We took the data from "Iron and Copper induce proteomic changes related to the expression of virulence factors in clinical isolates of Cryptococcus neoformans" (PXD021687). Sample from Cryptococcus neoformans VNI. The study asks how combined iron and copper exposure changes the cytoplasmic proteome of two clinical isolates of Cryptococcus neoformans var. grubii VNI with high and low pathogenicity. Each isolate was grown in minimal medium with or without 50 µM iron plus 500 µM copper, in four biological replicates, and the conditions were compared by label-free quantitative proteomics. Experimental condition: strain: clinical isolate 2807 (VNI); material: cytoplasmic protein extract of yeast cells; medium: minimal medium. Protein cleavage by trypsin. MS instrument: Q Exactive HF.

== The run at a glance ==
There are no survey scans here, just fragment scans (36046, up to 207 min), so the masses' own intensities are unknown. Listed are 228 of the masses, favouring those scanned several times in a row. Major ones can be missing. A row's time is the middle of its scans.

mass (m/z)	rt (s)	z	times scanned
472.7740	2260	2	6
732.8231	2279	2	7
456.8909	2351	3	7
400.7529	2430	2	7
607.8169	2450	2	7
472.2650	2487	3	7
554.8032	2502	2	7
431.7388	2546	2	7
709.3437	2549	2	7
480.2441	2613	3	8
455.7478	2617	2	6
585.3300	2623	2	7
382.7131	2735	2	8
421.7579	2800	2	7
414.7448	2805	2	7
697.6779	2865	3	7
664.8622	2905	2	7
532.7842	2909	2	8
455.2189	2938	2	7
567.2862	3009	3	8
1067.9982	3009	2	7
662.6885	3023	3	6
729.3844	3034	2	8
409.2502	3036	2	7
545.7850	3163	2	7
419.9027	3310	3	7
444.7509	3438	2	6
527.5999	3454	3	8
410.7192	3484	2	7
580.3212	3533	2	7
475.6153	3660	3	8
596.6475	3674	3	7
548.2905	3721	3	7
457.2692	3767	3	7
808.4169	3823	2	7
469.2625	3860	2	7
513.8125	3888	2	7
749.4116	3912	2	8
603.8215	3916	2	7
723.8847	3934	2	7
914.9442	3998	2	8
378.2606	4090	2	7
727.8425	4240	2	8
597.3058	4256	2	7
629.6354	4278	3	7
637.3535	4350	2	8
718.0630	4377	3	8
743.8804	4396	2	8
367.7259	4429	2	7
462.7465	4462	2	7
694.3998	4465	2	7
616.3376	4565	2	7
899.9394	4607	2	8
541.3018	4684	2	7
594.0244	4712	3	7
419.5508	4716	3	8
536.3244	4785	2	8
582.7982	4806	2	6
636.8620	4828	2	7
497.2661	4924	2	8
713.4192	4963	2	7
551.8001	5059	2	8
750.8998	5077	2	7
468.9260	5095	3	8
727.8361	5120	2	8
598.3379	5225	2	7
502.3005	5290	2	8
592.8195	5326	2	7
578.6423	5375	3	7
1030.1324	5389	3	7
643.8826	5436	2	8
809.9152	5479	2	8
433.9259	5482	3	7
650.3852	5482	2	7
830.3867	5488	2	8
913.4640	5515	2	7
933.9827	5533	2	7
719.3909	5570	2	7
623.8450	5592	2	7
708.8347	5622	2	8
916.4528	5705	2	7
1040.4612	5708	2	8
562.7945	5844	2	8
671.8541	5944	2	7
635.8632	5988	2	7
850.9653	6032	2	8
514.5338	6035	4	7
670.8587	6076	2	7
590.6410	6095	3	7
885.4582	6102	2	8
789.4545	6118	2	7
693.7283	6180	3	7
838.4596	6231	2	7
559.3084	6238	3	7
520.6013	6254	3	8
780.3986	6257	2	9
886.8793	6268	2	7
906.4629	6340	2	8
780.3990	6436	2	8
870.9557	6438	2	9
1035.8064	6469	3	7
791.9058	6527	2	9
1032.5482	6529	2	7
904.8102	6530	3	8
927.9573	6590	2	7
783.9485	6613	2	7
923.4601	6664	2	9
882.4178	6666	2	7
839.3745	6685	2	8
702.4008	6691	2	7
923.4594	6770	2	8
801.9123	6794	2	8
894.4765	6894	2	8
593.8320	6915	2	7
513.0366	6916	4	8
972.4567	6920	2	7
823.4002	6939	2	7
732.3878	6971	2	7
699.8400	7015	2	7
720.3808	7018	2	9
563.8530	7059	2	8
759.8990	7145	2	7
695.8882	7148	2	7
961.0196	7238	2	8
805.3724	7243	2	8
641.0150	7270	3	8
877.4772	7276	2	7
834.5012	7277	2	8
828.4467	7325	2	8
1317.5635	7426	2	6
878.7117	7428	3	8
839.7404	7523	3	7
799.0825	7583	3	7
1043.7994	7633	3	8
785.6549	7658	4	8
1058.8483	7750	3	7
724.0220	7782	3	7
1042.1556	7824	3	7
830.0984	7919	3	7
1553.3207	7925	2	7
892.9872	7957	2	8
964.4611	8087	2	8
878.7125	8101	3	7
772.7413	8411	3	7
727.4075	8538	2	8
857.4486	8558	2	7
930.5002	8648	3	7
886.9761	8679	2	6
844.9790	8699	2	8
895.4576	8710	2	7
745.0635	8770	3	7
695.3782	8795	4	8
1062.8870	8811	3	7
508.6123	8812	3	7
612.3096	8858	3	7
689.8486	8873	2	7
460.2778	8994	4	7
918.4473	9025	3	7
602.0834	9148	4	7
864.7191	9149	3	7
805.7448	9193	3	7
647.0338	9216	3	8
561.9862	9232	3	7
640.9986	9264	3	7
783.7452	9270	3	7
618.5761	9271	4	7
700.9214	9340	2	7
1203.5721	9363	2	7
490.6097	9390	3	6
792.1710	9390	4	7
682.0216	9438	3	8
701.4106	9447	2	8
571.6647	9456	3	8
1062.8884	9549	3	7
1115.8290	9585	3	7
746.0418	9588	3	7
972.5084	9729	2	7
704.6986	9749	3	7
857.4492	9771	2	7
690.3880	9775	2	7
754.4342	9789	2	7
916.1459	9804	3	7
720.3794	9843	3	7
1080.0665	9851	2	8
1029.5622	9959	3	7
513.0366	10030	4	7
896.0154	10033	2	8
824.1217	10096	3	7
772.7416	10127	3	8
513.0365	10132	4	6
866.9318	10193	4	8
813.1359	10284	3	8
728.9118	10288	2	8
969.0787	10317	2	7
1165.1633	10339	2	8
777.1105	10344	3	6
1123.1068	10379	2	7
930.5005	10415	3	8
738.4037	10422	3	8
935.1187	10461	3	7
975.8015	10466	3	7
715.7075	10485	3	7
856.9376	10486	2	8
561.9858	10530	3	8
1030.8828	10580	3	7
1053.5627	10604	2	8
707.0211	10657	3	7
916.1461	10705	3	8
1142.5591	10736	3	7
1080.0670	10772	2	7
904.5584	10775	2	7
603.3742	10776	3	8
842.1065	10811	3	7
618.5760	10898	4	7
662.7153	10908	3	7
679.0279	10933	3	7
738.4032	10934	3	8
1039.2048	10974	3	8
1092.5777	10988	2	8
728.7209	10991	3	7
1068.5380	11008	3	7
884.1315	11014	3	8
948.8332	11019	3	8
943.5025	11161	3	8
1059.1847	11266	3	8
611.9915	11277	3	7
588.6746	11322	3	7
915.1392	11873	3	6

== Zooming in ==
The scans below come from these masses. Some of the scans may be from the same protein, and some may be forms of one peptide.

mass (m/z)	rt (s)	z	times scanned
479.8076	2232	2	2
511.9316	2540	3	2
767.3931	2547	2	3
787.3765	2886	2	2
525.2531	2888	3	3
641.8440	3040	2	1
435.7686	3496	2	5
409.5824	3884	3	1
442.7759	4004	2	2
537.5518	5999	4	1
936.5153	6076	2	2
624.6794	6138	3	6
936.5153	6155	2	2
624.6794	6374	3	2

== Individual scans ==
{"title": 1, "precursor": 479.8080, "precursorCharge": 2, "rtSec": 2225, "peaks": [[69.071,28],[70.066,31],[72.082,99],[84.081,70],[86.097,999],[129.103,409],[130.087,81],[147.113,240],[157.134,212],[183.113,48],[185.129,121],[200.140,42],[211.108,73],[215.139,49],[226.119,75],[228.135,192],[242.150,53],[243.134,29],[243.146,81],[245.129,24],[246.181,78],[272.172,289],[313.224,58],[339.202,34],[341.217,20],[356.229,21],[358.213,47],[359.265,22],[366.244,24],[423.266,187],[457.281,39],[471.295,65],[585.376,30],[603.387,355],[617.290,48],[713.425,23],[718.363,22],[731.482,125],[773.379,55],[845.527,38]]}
Suggested sequence: INKPFIVK - 99%
Matched peaks: 70.07 is Imm-P | 72.08 is Imm-V | 84.08 is Imm-K-NH3 | 86.10 is Imm-L/I | 129.10 is y1-H2O | 130.09 is y1-NH3 | 147.11 is y1 | 200.14 is a2 | 211.11 is b2-NH3 | 228.14 is b2 | 243.15 is int NK | 245.13 is int PF | 246.18 is y2 | 339.20 is b3-NH3 | 356.23 is b3 | 358.21 is int PFI | 359.27 is y3 | 366.24 is y6(2+) | 423.27 is y7(2+) | 457.28 is int PFIV | 471.30 is precursor-NH3(2+) | 603.39 is y5 | 731.48 is y6 | 845.53 is y7
Probable co-eluting peptide: ALGVETDPR (2+, m/z 479.25): 185.13 is b2 | 242.15 is b3 | 272.17 is y2 | 341.22 is b4 | 617.29 is y5 | 773.38 is y7

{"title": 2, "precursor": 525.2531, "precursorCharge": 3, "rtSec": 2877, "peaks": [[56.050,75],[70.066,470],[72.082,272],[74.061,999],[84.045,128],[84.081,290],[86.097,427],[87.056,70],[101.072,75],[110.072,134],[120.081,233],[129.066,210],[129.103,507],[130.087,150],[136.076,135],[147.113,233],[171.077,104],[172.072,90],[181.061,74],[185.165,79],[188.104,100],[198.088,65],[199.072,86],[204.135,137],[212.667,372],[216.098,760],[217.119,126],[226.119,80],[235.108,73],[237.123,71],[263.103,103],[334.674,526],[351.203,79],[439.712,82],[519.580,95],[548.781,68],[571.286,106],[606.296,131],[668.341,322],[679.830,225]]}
Suggested sequence: TNFDKYHPGYFGK - 99%
Matched peaks: 70.07 is Imm-P | 74.06 is y1(2+) | 84.08 is Imm-K-NH3 | 87.06 is Imm-N | 110.07 is Imm-H | 120.08 is Imm-F | 129.10 is y1-H2O | 130.09 is y1-NH3 | 136.08 is Imm-Y | 147.11 is y1 | 188.10 is a2 | 198.09 is b2-H2O | 199.07 is b2-NH3 | 204.14 is y2 | 216.10 is b2 | 235.11 is int FD-CO | 263.10 is int FD | 334.67 is y6(2+) | 351.20 is y3 | 519.58 is precursor-NH3(3+) | 548.78 is y9(2+) | 571.29 is y5 | 668.34 is y6 | 679.83 is y11(2+)

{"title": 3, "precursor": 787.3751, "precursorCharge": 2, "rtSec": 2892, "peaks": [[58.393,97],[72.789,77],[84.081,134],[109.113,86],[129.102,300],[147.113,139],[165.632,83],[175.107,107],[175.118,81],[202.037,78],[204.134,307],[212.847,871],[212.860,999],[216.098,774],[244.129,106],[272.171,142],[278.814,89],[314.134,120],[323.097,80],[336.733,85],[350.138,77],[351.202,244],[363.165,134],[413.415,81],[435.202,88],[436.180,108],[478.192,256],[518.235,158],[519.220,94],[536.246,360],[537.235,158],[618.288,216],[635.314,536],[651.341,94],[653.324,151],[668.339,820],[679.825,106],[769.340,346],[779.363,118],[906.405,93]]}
The same neutral mass as scan 2, in a different charge state and at about the same time. The peaks in common include that scan's b2, y1, y2, y3, y6 and y11(2+).
Suggested sequence: TNFDKYHPGYFGK - 99%
Matched peaks: 84.08 is Imm-K-NH3 | 129.10 is y1-H2O | 147.11 is y1 | 204.13 is y2 | 216.10 is b2 | 351.20 is y3 | 363.17 is b3 | 478.19 is b4 | 668.34 is y6 | 679.83 is y11(2+) | 906.41 is b7

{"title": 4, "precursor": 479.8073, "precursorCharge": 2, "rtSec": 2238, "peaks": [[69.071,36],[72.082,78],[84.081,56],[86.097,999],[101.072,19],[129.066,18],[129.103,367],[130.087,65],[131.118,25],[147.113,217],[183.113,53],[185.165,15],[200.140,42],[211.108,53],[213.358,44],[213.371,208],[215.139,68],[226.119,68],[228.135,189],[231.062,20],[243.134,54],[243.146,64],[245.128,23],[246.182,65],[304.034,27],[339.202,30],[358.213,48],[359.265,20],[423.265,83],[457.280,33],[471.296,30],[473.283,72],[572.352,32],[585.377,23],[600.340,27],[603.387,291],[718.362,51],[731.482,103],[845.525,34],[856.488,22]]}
Same precursor as scan 1 and at about the same time. Recurring here: scan 1's b2, y1, y2, y3, y5, y6, y7 and y7(2+).
Suggested sequence: INKPFIVK - 99%
Matched peaks: 72.08 is Imm-V | 84.08 is Imm-K-NH3 | 86.10 is Imm-L/I | 129.10 is y1-H2O | 130.09 is y1-NH3 | 147.11 is y1 | 200.14 is a2 | 211.11 is b2-NH3 | 228.14 is b2 | 243.15 is int NK | 245.13 is int PF | 246.18 is y2 | 339.20 is b3-NH3 | 358.21 is int PFI | 359.27 is y3 | 423.27 is y7(2+) | 457.28 is int PFIV | 471.30 is precursor-NH3(2+) | 603.39 is y5 | 731.48 is y6 | 845.53 is y7

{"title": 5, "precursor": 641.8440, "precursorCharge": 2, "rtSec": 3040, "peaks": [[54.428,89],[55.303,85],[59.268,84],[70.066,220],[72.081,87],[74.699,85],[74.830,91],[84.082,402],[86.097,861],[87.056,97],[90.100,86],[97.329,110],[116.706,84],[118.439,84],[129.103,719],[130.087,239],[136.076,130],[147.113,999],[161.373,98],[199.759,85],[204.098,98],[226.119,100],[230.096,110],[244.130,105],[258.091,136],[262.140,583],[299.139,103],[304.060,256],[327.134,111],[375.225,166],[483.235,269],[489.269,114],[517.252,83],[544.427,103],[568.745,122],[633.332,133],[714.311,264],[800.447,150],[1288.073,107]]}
Suggested sequence: YYRPTINLDK - 99%
Matched peaks: 70.07 is Imm-P | 84.08 is Imm-K-NH3 | 86.10 is Imm-L/I | 87.06 is Imm-N | 129.10 is y1-H2O | 130.09 is y1-NH3 | 136.08 is Imm-Y | 147.11 is y1 | 244.13 is y2-H2O | 262.14 is y2 | 299.14 is a2 | 327.13 is b2 | 375.23 is y3 | 483.24 is b3 | 489.27 is y4 | 633.33 is precursor-NH3(2+) | 800.45 is y7

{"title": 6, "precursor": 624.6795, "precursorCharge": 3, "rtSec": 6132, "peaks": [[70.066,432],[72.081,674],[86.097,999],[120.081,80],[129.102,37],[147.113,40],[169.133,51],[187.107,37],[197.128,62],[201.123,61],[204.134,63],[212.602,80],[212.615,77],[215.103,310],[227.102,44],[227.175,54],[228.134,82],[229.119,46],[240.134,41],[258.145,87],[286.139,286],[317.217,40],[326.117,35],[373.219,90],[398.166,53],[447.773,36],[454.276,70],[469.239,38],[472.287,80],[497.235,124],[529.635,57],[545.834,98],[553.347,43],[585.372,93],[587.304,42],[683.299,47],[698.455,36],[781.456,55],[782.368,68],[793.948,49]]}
Suggested sequence: VDAPEGNVPVIDLVHLGK - 99%
Matched peaks: 70.07 is Imm-P | 72.08 is Imm-V | 86.10 is Imm-L/I | 129.10 is y1-H2O | 147.11 is y1 | 169.13 is int VP-CO | 187.11 is a2 | 197.13 is int VP | 201.12 is int ID-CO | 204.13 is y2 | 215.10 is b2 | 227.10 is int PE | 229.12 is int ID | 258.15 is a3 | 286.14 is b3 | 317.22 is y3 | 398.17 is int PEGN | 447.77 is y8(2+) | 454.28 is y4 | 497.24 is int PEGNV | 529.64 is y15(3+) | 545.83 is y10(2+) | 553.35 is y5 | 683.30 is b7 | 781.46 is y7 | 782.37 is b8 | 793.95 is y15(2+)

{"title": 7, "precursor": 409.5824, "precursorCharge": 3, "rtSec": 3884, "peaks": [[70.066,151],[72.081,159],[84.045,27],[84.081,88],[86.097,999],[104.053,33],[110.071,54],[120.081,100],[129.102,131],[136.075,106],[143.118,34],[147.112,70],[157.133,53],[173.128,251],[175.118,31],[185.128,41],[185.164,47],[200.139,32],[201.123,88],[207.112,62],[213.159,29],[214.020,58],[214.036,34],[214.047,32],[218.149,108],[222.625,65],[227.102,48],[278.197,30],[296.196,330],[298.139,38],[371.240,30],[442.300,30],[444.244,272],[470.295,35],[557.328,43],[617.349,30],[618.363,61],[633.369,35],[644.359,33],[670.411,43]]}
Suggested sequence: LDKLISLPEAK - 99%
Matched peaks: 70.07 is Imm-P | 84.05 is Imm-E-H2O | 84.08 is Imm-K-NH3 | 86.10 is Imm-L/I | 129.10 is y1-H2O | 147.11 is y1 | 200.14 is y2-H2O | 201.12 is a2 | 218.15 is y2 | 222.63 is y4(2+) | 227.10 is int PE | 298.14 is int PEA | 442.30 is a4 | 444.24 is y4 | 470.30 is b4 | 557.33 is y5 | 644.36 is y6 | 670.41 is b6

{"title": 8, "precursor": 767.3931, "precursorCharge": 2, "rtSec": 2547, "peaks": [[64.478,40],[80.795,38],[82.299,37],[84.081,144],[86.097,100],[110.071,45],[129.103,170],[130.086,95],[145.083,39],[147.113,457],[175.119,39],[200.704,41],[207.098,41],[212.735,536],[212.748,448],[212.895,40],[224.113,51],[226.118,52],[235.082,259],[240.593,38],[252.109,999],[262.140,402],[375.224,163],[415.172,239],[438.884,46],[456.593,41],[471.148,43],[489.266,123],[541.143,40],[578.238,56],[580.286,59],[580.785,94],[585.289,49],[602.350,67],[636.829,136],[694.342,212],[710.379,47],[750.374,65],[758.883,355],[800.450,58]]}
Against scan 5, this peptide measures about 251.10 Da heavier. Shared peaks include that scan's y1, y2, y3, y4 and y7. Moved by the same mass: that scan's b2 to 578.24 (b4 here).
Suggested sequence: NHYYRPTINLDK - 99%
Matched peaks: 84.08 is Imm-K-NH3 | 86.10 is Imm-L/I | 110.07 is Imm-H | 129.10 is y1-H2O | 130.09 is y1-NH3 | 147.11 is y1 | 224.11 is a2 | 235.08 is b2-NH3 | 252.11 is b2 | 262.14 is y2 | 375.22 is y3 | 415.17 is b3 | 489.27 is y4 | 578.24 is b4 | 580.29 is b9(2+) | 602.35 is y5 | 636.83 is b10(2+) | 694.34 is b11(2+) | 710.38 is y11(2+) | 758.88 is precursor-NH3(2+) | 800.45 is y7

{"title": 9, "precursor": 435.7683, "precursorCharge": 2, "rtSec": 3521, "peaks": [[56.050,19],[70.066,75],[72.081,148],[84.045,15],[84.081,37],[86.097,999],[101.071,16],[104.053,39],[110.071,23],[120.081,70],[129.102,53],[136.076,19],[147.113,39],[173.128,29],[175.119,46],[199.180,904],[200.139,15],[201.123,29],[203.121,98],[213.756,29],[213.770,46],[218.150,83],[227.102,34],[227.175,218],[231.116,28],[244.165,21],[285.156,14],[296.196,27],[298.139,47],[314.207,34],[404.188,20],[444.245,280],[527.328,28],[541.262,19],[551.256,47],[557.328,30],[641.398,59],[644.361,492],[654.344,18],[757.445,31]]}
Relative to scan 7, this peptide measures about 356.20 Da lighter. Recurring here: scan 7's y1, y2, y4, y5 and y6. Moved by the same mass: that scan's b6 to 314.21 (b3 here).
Suggested sequence: LISLPEAK - 99%
Matched peaks: 70.07 is Imm-P | 84.05 is Imm-E-H2O | 84.08 is Imm-K-NH3 | 86.10 is Imm-L/I | 129.10 is y1-H2O | 147.11 is y1 | 199.18 is a2 | 200.14 is y2-H2O | 201.12 is y2-NH3 | 218.15 is y2 | 227.10 is int PE | 227.18 is b2 | 296.20 is b3-H2O | 298.14 is int PEA | 314.21 is b3 | 444.25 is y4 | 557.33 is y5 | 644.36 is y6 | 757.45 is y7

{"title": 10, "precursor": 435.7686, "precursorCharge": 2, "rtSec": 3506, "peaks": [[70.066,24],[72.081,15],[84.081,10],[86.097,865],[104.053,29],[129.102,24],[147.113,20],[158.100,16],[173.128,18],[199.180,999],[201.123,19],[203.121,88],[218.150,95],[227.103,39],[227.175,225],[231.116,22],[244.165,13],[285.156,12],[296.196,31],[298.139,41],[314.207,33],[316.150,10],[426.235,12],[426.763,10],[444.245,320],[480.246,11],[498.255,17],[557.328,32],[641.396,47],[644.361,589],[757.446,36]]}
The same precursor as scan 9 and at about the same time. Recurring here: that scan's b2, b3, y1, y2, y4, y5, y6 and y7.
Suggested sequence: LISLPEAK - 99%
Matched peaks: 70.07 is Imm-P | 84.08 is Imm-K-NH3 | 86.10 is Imm-L/I | 129.10 is y1-H2O | 147.11 is y1 | 199.18 is a2 | 201.12 is y2-NH3 | 218.15 is y2 | 227.10 is int PE | 227.18 is b2 | 296.20 is b3-H2O | 298.14 is int PEA | 314.21 is b3 | 426.24 is y4-H2O | 426.76 is precursor-H2O(2+) | 444.25 is y4 | 557.33 is y5 | 644.36 is y6 | 757.45 is y7

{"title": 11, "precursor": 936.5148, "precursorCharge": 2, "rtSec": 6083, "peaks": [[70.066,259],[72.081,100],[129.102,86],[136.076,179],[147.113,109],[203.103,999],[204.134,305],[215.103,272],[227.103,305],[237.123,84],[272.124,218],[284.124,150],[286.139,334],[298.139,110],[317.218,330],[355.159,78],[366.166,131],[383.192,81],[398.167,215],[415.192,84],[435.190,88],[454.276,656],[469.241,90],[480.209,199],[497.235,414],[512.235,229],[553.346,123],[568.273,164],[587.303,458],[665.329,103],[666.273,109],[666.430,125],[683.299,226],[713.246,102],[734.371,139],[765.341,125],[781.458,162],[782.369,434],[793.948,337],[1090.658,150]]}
Same neutral mass as scan 6, in a different charge state. Shared peaks include scan 6's b8, y1, y2, y3, y4, y5, y7 and y15(2+).
Suggested sequence: VDAPEGNVPVIDLVHLGK - 99%
Matched peaks: 70.07 is Imm-P | 72.08 is Imm-V | 129.10 is y1-H2O | 147.11 is y1 | 204.13 is y2 | 215.10 is b2 | 227.10 is int PE | 284.12 is int DAP | 286.14 is b3 | 298.14 is int APE | 317.22 is y3 | 355.16 is int APEG | 383.19 is b4 | 398.17 is int PEGN | 454.28 is y4 | 497.24 is int PEGNV | 512.24 is b5 | 553.35 is y5 | 666.27 is b7-NH3 | 666.43 is y6 | 683.30 is b7 | 765.34 is b8-NH3 | 781.46 is y7 | 782.37 is b8 | 793.95 is y15(2+) | 1090.66 is y10

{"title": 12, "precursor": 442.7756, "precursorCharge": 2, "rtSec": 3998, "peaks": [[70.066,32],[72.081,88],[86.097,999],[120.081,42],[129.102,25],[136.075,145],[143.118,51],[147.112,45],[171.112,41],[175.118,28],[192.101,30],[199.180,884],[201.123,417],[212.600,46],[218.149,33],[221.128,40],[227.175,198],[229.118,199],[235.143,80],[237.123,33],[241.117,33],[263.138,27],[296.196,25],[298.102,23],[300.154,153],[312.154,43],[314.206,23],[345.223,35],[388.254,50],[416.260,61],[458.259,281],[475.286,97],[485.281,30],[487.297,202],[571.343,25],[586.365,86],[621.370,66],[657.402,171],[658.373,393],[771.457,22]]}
Relative to scan 10, this peptide measures about 14.01 Da heavier. Recurring here: that scan's b2, b3, y1 and y2. Moved by the same mass: that scan's y4 to 458.26, y5 to 571.34, y6 to 658.37, y7 to 771.46.
Suggested sequence: LISLPE[+14.0157]AK - 90%
Matched peaks: 70.07 is Imm-P | 86.10 is Imm-L/I | 129.10 is y1-H2O | 147.11 is y1 | 199.18 is a2 | 201.12 is y2-NH3 | 218.15 is y2 | 227.18 is b2 | 241.12 is int PE[+14.0157] | 296.20 is b3-H2O | 312.15 is int PE[+14.0157]A | 314.21 is b3 | 458.26 is y4 | 571.34 is y5 | 658.37 is y6 | 771.46 is y7

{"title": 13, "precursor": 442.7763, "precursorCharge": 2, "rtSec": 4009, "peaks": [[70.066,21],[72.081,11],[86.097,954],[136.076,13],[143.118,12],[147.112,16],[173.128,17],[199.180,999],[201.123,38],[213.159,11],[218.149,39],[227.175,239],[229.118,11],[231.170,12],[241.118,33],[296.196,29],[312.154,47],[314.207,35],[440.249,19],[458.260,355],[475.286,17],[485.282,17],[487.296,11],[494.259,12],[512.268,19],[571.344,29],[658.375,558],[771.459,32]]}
The same precursor as scan 12 and at about the same time. Recurring here: that scan's b2, b3, y1, y2, y4, y5, y6 and y7.
Suggested sequence: LISLPE[+14.0157]AK - 90%
Matched peaks: 70.07 is Imm-P | 86.10 is Imm-L/I | 147.11 is y1 | 199.18 is a2 | 201.12 is y2-NH3 | 218.15 is y2 | 227.18 is b2 | 241.12 is int PE[+14.0157] | 296.20 is b3-H2O | 312.15 is int PE[+14.0157]A | 314.21 is b3 | 440.25 is y4-H2O | 458.26 is y4 | 571.34 is y5 | 658.38 is y6 | 771.46 is y7

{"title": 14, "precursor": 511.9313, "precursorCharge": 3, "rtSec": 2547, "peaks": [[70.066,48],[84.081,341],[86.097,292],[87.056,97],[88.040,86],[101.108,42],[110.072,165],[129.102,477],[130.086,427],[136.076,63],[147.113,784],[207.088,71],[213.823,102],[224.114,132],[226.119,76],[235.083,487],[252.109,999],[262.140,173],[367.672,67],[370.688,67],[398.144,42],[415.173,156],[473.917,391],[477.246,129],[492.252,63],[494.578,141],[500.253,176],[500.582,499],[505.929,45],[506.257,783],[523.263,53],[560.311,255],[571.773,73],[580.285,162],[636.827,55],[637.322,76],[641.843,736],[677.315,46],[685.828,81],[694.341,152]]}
Same neutral mass as scan 8, in a different charge state and at about the same time. The peaks in common include that scan's b2, b3, b9(2+), b10(2+), b11(2+), y1 and y2.
Suggested sequence: NHYYRPTINLDK - 99%
Matched peaks: 70.07 is Imm-P | 84.08 is Imm-K-NH3 | 86.10 is Imm-L/I | 87.06 is a1 | 88.04 is Imm-D | 101.11 is Imm-K | 110.07 is Imm-H | 129.10 is y1-H2O | 130.09 is y1-NH3 | 136.08 is Imm-Y | 147.11 is y1 | 224.11 is a2 | 235.08 is b2-NH3 | 252.11 is b2 | 262.14 is y2 | 367.67 is b5(2+) | 398.14 is b3-NH3 | 415.17 is b3 | 473.92 is y11(3+) | 505.93 is precursor-H2O(3+) | 506.26 is precursor-NH3(3+) | 523.26 is b8(2+) | 560.31 is y9(2+) | 571.77 is b9-NH3(2+) | 580.29 is b9(2+) | 636.83 is b10(2+) | 641.84 is y10(2+) | 685.83 is b11-NH3(2+) | 694.34 is b11(2+)

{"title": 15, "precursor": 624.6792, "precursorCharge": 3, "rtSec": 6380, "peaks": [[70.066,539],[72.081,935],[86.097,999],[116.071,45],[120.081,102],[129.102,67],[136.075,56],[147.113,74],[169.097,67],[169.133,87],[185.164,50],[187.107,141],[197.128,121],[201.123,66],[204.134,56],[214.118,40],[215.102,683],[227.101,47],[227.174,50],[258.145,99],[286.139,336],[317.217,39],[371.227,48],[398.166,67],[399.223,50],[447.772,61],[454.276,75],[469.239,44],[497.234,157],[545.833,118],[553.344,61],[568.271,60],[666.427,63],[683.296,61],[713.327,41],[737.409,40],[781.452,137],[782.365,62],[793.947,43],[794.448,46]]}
Same neutral mass as scan 11, in a different charge state, but 5 min later. Shared peaks include scan 11's y1, y2, y3, y4, y5, y6, y7 and y15(2+).
Suggested sequence: VDAPEGNVPVIDLVHLGK - 99%
Matched peaks: 70.07 is Imm-P | 72.08 is Imm-V | 86.10 is Imm-L/I | 129.10 is y1-H2O | 147.11 is y1 | 169.10 is int AP | 169.13 is int VP-CO | 187.11 is a2 | 197.13 is int VP | 204.13 is y2 | 214.12 is int NV | 215.10 is b2 | 227.10 is int PE | 258.15 is a3 | 286.14 is b3 | 317.22 is y3 | 398.17 is int PEGN | 447.77 is y8(2+) | 454.28 is y4 | 497.23 is int PEGNV | 545.83 is y10(2+) | 553.34 is y5 | 666.43 is y6 | 683.30 is b7 | 781.45 is y7 | 782.37 is b8 | 793.95 is y15(2+) | 794.45 is y15(2+) isotope

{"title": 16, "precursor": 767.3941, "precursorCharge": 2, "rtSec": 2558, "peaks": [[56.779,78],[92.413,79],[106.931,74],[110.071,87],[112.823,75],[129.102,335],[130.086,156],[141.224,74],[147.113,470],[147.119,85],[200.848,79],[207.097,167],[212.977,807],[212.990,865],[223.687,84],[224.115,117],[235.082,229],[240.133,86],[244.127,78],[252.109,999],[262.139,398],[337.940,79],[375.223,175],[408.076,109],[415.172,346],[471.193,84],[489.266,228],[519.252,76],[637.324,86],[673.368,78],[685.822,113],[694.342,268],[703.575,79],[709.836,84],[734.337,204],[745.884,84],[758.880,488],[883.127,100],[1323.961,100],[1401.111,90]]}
The same neutral mass as scan 14, at another charge and at about the same time. Shared peaks include scan 14's b2, b3, b11(2+), y1 and y2.
Suggested sequence: NHYYRPTINLDK - 99%
Matched peaks: 110.07 is Imm-H | 129.10 is y1-H2O | 130.09 is y1-NH3 | 147.11 is y1 | 224.12 is a2 | 235.08 is b2-NH3 | 244.13 is y2-H2O | 252.11 is b2 | 262.14 is y2 | 375.22 is y3 | 415.17 is b3 | 489.27 is y4 | 685.82 is b11-NH3(2+) | 694.34 is b11(2+) | 734.34 is b5 | 758.88 is precursor-NH3(2+)

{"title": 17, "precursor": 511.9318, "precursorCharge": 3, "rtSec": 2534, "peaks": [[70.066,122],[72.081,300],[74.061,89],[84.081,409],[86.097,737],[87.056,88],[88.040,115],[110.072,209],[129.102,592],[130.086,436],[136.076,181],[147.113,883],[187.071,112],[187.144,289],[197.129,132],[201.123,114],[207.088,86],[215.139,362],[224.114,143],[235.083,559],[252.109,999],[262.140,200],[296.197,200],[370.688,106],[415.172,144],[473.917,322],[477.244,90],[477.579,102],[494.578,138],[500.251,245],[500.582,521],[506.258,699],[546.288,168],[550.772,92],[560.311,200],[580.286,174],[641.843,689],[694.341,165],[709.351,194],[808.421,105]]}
The same neutral mass as scan 16, in a different charge state and at about the same time. Recurring here: that scan's b2, b3, b11(2+), y1 and y2.
Suggested sequence: NHYYRPTINLDK - 90%
Matched peaks: 70.07 is Imm-P | 74.06 is y1(2+) | 84.08 is Imm-K-NH3 | 86.10 is Imm-L/I | 87.06 is a1 | 88.04 is Imm-D | 110.07 is Imm-H | 129.10 is y1-H2O | 130.09 is y1-NH3 | 136.08 is Imm-Y | 147.11 is y1 | 187.14 is int TI-CO | 197.13 is int TI-H2O | 215.14 is int TI | 224.11 is a2 | 235.08 is b2-NH3 | 252.11 is b2 | 262.14 is y2 | 415.17 is b3 | 473.92 is y11(3+) | 506.26 is precursor-NH3(3+) | 560.31 is y9(2+) | 580.29 is b9(2+) | 641.84 is y10(2+) | 694.34 is b11(2+)

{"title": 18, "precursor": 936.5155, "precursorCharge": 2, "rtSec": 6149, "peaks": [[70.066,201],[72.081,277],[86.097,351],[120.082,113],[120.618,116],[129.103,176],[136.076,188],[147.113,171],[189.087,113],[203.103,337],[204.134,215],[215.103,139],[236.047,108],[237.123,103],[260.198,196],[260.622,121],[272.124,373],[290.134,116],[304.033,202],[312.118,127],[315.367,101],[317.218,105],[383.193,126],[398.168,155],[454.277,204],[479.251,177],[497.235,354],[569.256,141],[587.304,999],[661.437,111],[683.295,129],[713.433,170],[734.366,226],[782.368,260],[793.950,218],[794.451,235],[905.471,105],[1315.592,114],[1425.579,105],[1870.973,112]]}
The same neutral mass as scan 6, in a different charge state and at about the same time. Recurring here: scan 6's b2, b7, b8, y1, y2, y3, y4 and y15(2+).
Suggested sequence: VDAPEGNVPVIDLVHLGK - 99%
Matched peaks: 70.07 is Imm-P | 72.08 is Imm-V | 86.10 is Imm-L/I | 129.10 is y1-H2O | 147.11 is y1 | 204.13 is y2 | 215.10 is b2 | 317.22 is y3 | 383.19 is b4 | 398.17 is int PEGN | 454.28 is y4 | 497.24 is int PEGNV | 569.26 is b6 | 683.30 is b7 | 782.37 is b8 | 793.95 is y15(2+) | 794.45 is y15(2+) isotope

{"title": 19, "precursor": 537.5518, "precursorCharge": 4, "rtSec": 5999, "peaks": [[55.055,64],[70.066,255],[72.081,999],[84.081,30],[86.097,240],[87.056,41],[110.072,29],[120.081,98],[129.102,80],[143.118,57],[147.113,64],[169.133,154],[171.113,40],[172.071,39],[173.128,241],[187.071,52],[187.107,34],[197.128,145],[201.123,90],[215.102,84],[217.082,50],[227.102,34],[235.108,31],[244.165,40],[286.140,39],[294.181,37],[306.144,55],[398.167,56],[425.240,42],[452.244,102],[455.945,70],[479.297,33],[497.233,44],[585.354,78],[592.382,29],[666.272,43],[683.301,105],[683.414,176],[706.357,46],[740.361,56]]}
Relative to scan 6, this peptide measures about 275.16 Da heavier. Recurring here: that scan's b2, b3, b7 and y1. Moved by the same mass, divided by the ion's charge: scan 6's y2 to 479.30 (y4 here), y3 to 592.38 (y5 here), y8(2+) to 585.35 (y10(2+) here), y10(2+) to 683.41 (y12(2+) here).
Suggested sequence: VDAPEGNVPVIDLVHLGKFK - 90%
Matched peaks: 70.07 is Imm-P | 72.08 is Imm-V | 84.08 is Imm-K-NH3 | 86.10 is Imm-L/I | 87.06 is Imm-N | 110.07 is Imm-H | 120.08 is Imm-F | 129.10 is y1-H2O | 143.12 is int LG-CO | 147.11 is y1 | 169.13 is int VP-CO | 171.11 is int LG | 172.07 is int GN | 187.07 is int DA | 187.11 is a2 | 197.13 is int VP | 215.10 is b2 | 227.10 is int PE | 286.14 is b3 | 294.18 is y2 | 398.17 is int PEGN | 425.24 is int PVID | 455.95 is y12(3+) | 479.30 is y4 | 497.23 is int PEGNV | 585.35 is y10(2+) | 592.38 is y5 | 666.27 is b7-NH3 | 683.30 is b7 | 683.41 is y12(2+)

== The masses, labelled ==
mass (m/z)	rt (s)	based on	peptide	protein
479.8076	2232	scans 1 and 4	INKPFIVK	Large subunit ribosomal protein L27Ae (J9VFV3)
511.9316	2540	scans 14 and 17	NHYYRPTINLDK	Large subunit ribosomal protein L27Ae (J9VFV3)
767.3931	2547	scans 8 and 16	NHYYRPTINLDK	Large subunit ribosomal protein L27Ae (J9VFV3)
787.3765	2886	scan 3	TNFDKYHPGYFGK	Large subunit ribosomal protein L27Ae (J9VFV3)
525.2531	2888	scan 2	TNFDKYHPGYFGK	Large subunit ribosomal protein L27Ae (J9VFV3)
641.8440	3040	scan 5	YYRPTINLDK	Large subunit ribosomal protein L27Ae (J9VFV3)
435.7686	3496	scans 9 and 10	LISLPEAK	Large subunit ribosomal protein L27Ae (J9VFV3)
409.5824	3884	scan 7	LDKLISLPEAK	Large subunit ribosomal protein L27Ae (J9VFV3)
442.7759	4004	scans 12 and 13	LISLPE[+14.0157]AK	Large subunit ribosomal protein L27Ae (J9VFV3)
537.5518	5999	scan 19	VDAPEGNVPVIDLVHLGKFK	Large subunit ribosomal protein L27Ae (J9VFV3)
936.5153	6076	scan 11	VDAPEGNVPVIDLVHLGK	Large subunit ribosomal protein L27Ae (J9VFV3)
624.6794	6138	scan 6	VDAPEGNVPVIDLVHLGK	Large subunit ribosomal protein L27Ae (J9VFV3)
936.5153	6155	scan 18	VDAPEGNVPVIDLVHLGK	Large subunit ribosomal protein L27Ae (J9VFV3)
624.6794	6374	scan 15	VDAPEGNVPVIDLVHLGK	Large subunit ribosomal protein L27Ae (J9VFV3)

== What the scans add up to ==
- Scans 1, 2, 3, 4, 5, 6, 7, 8, 9, 10, 11, 12, 13, 14, 15, 16, 17, 18 and 19: 8 peptides of Large subunit ribosomal protein L27Ae (CNAG_03747, J9VFV3). These scans cover residues 43-55, 66-105 and 112-119 of its 142 residues.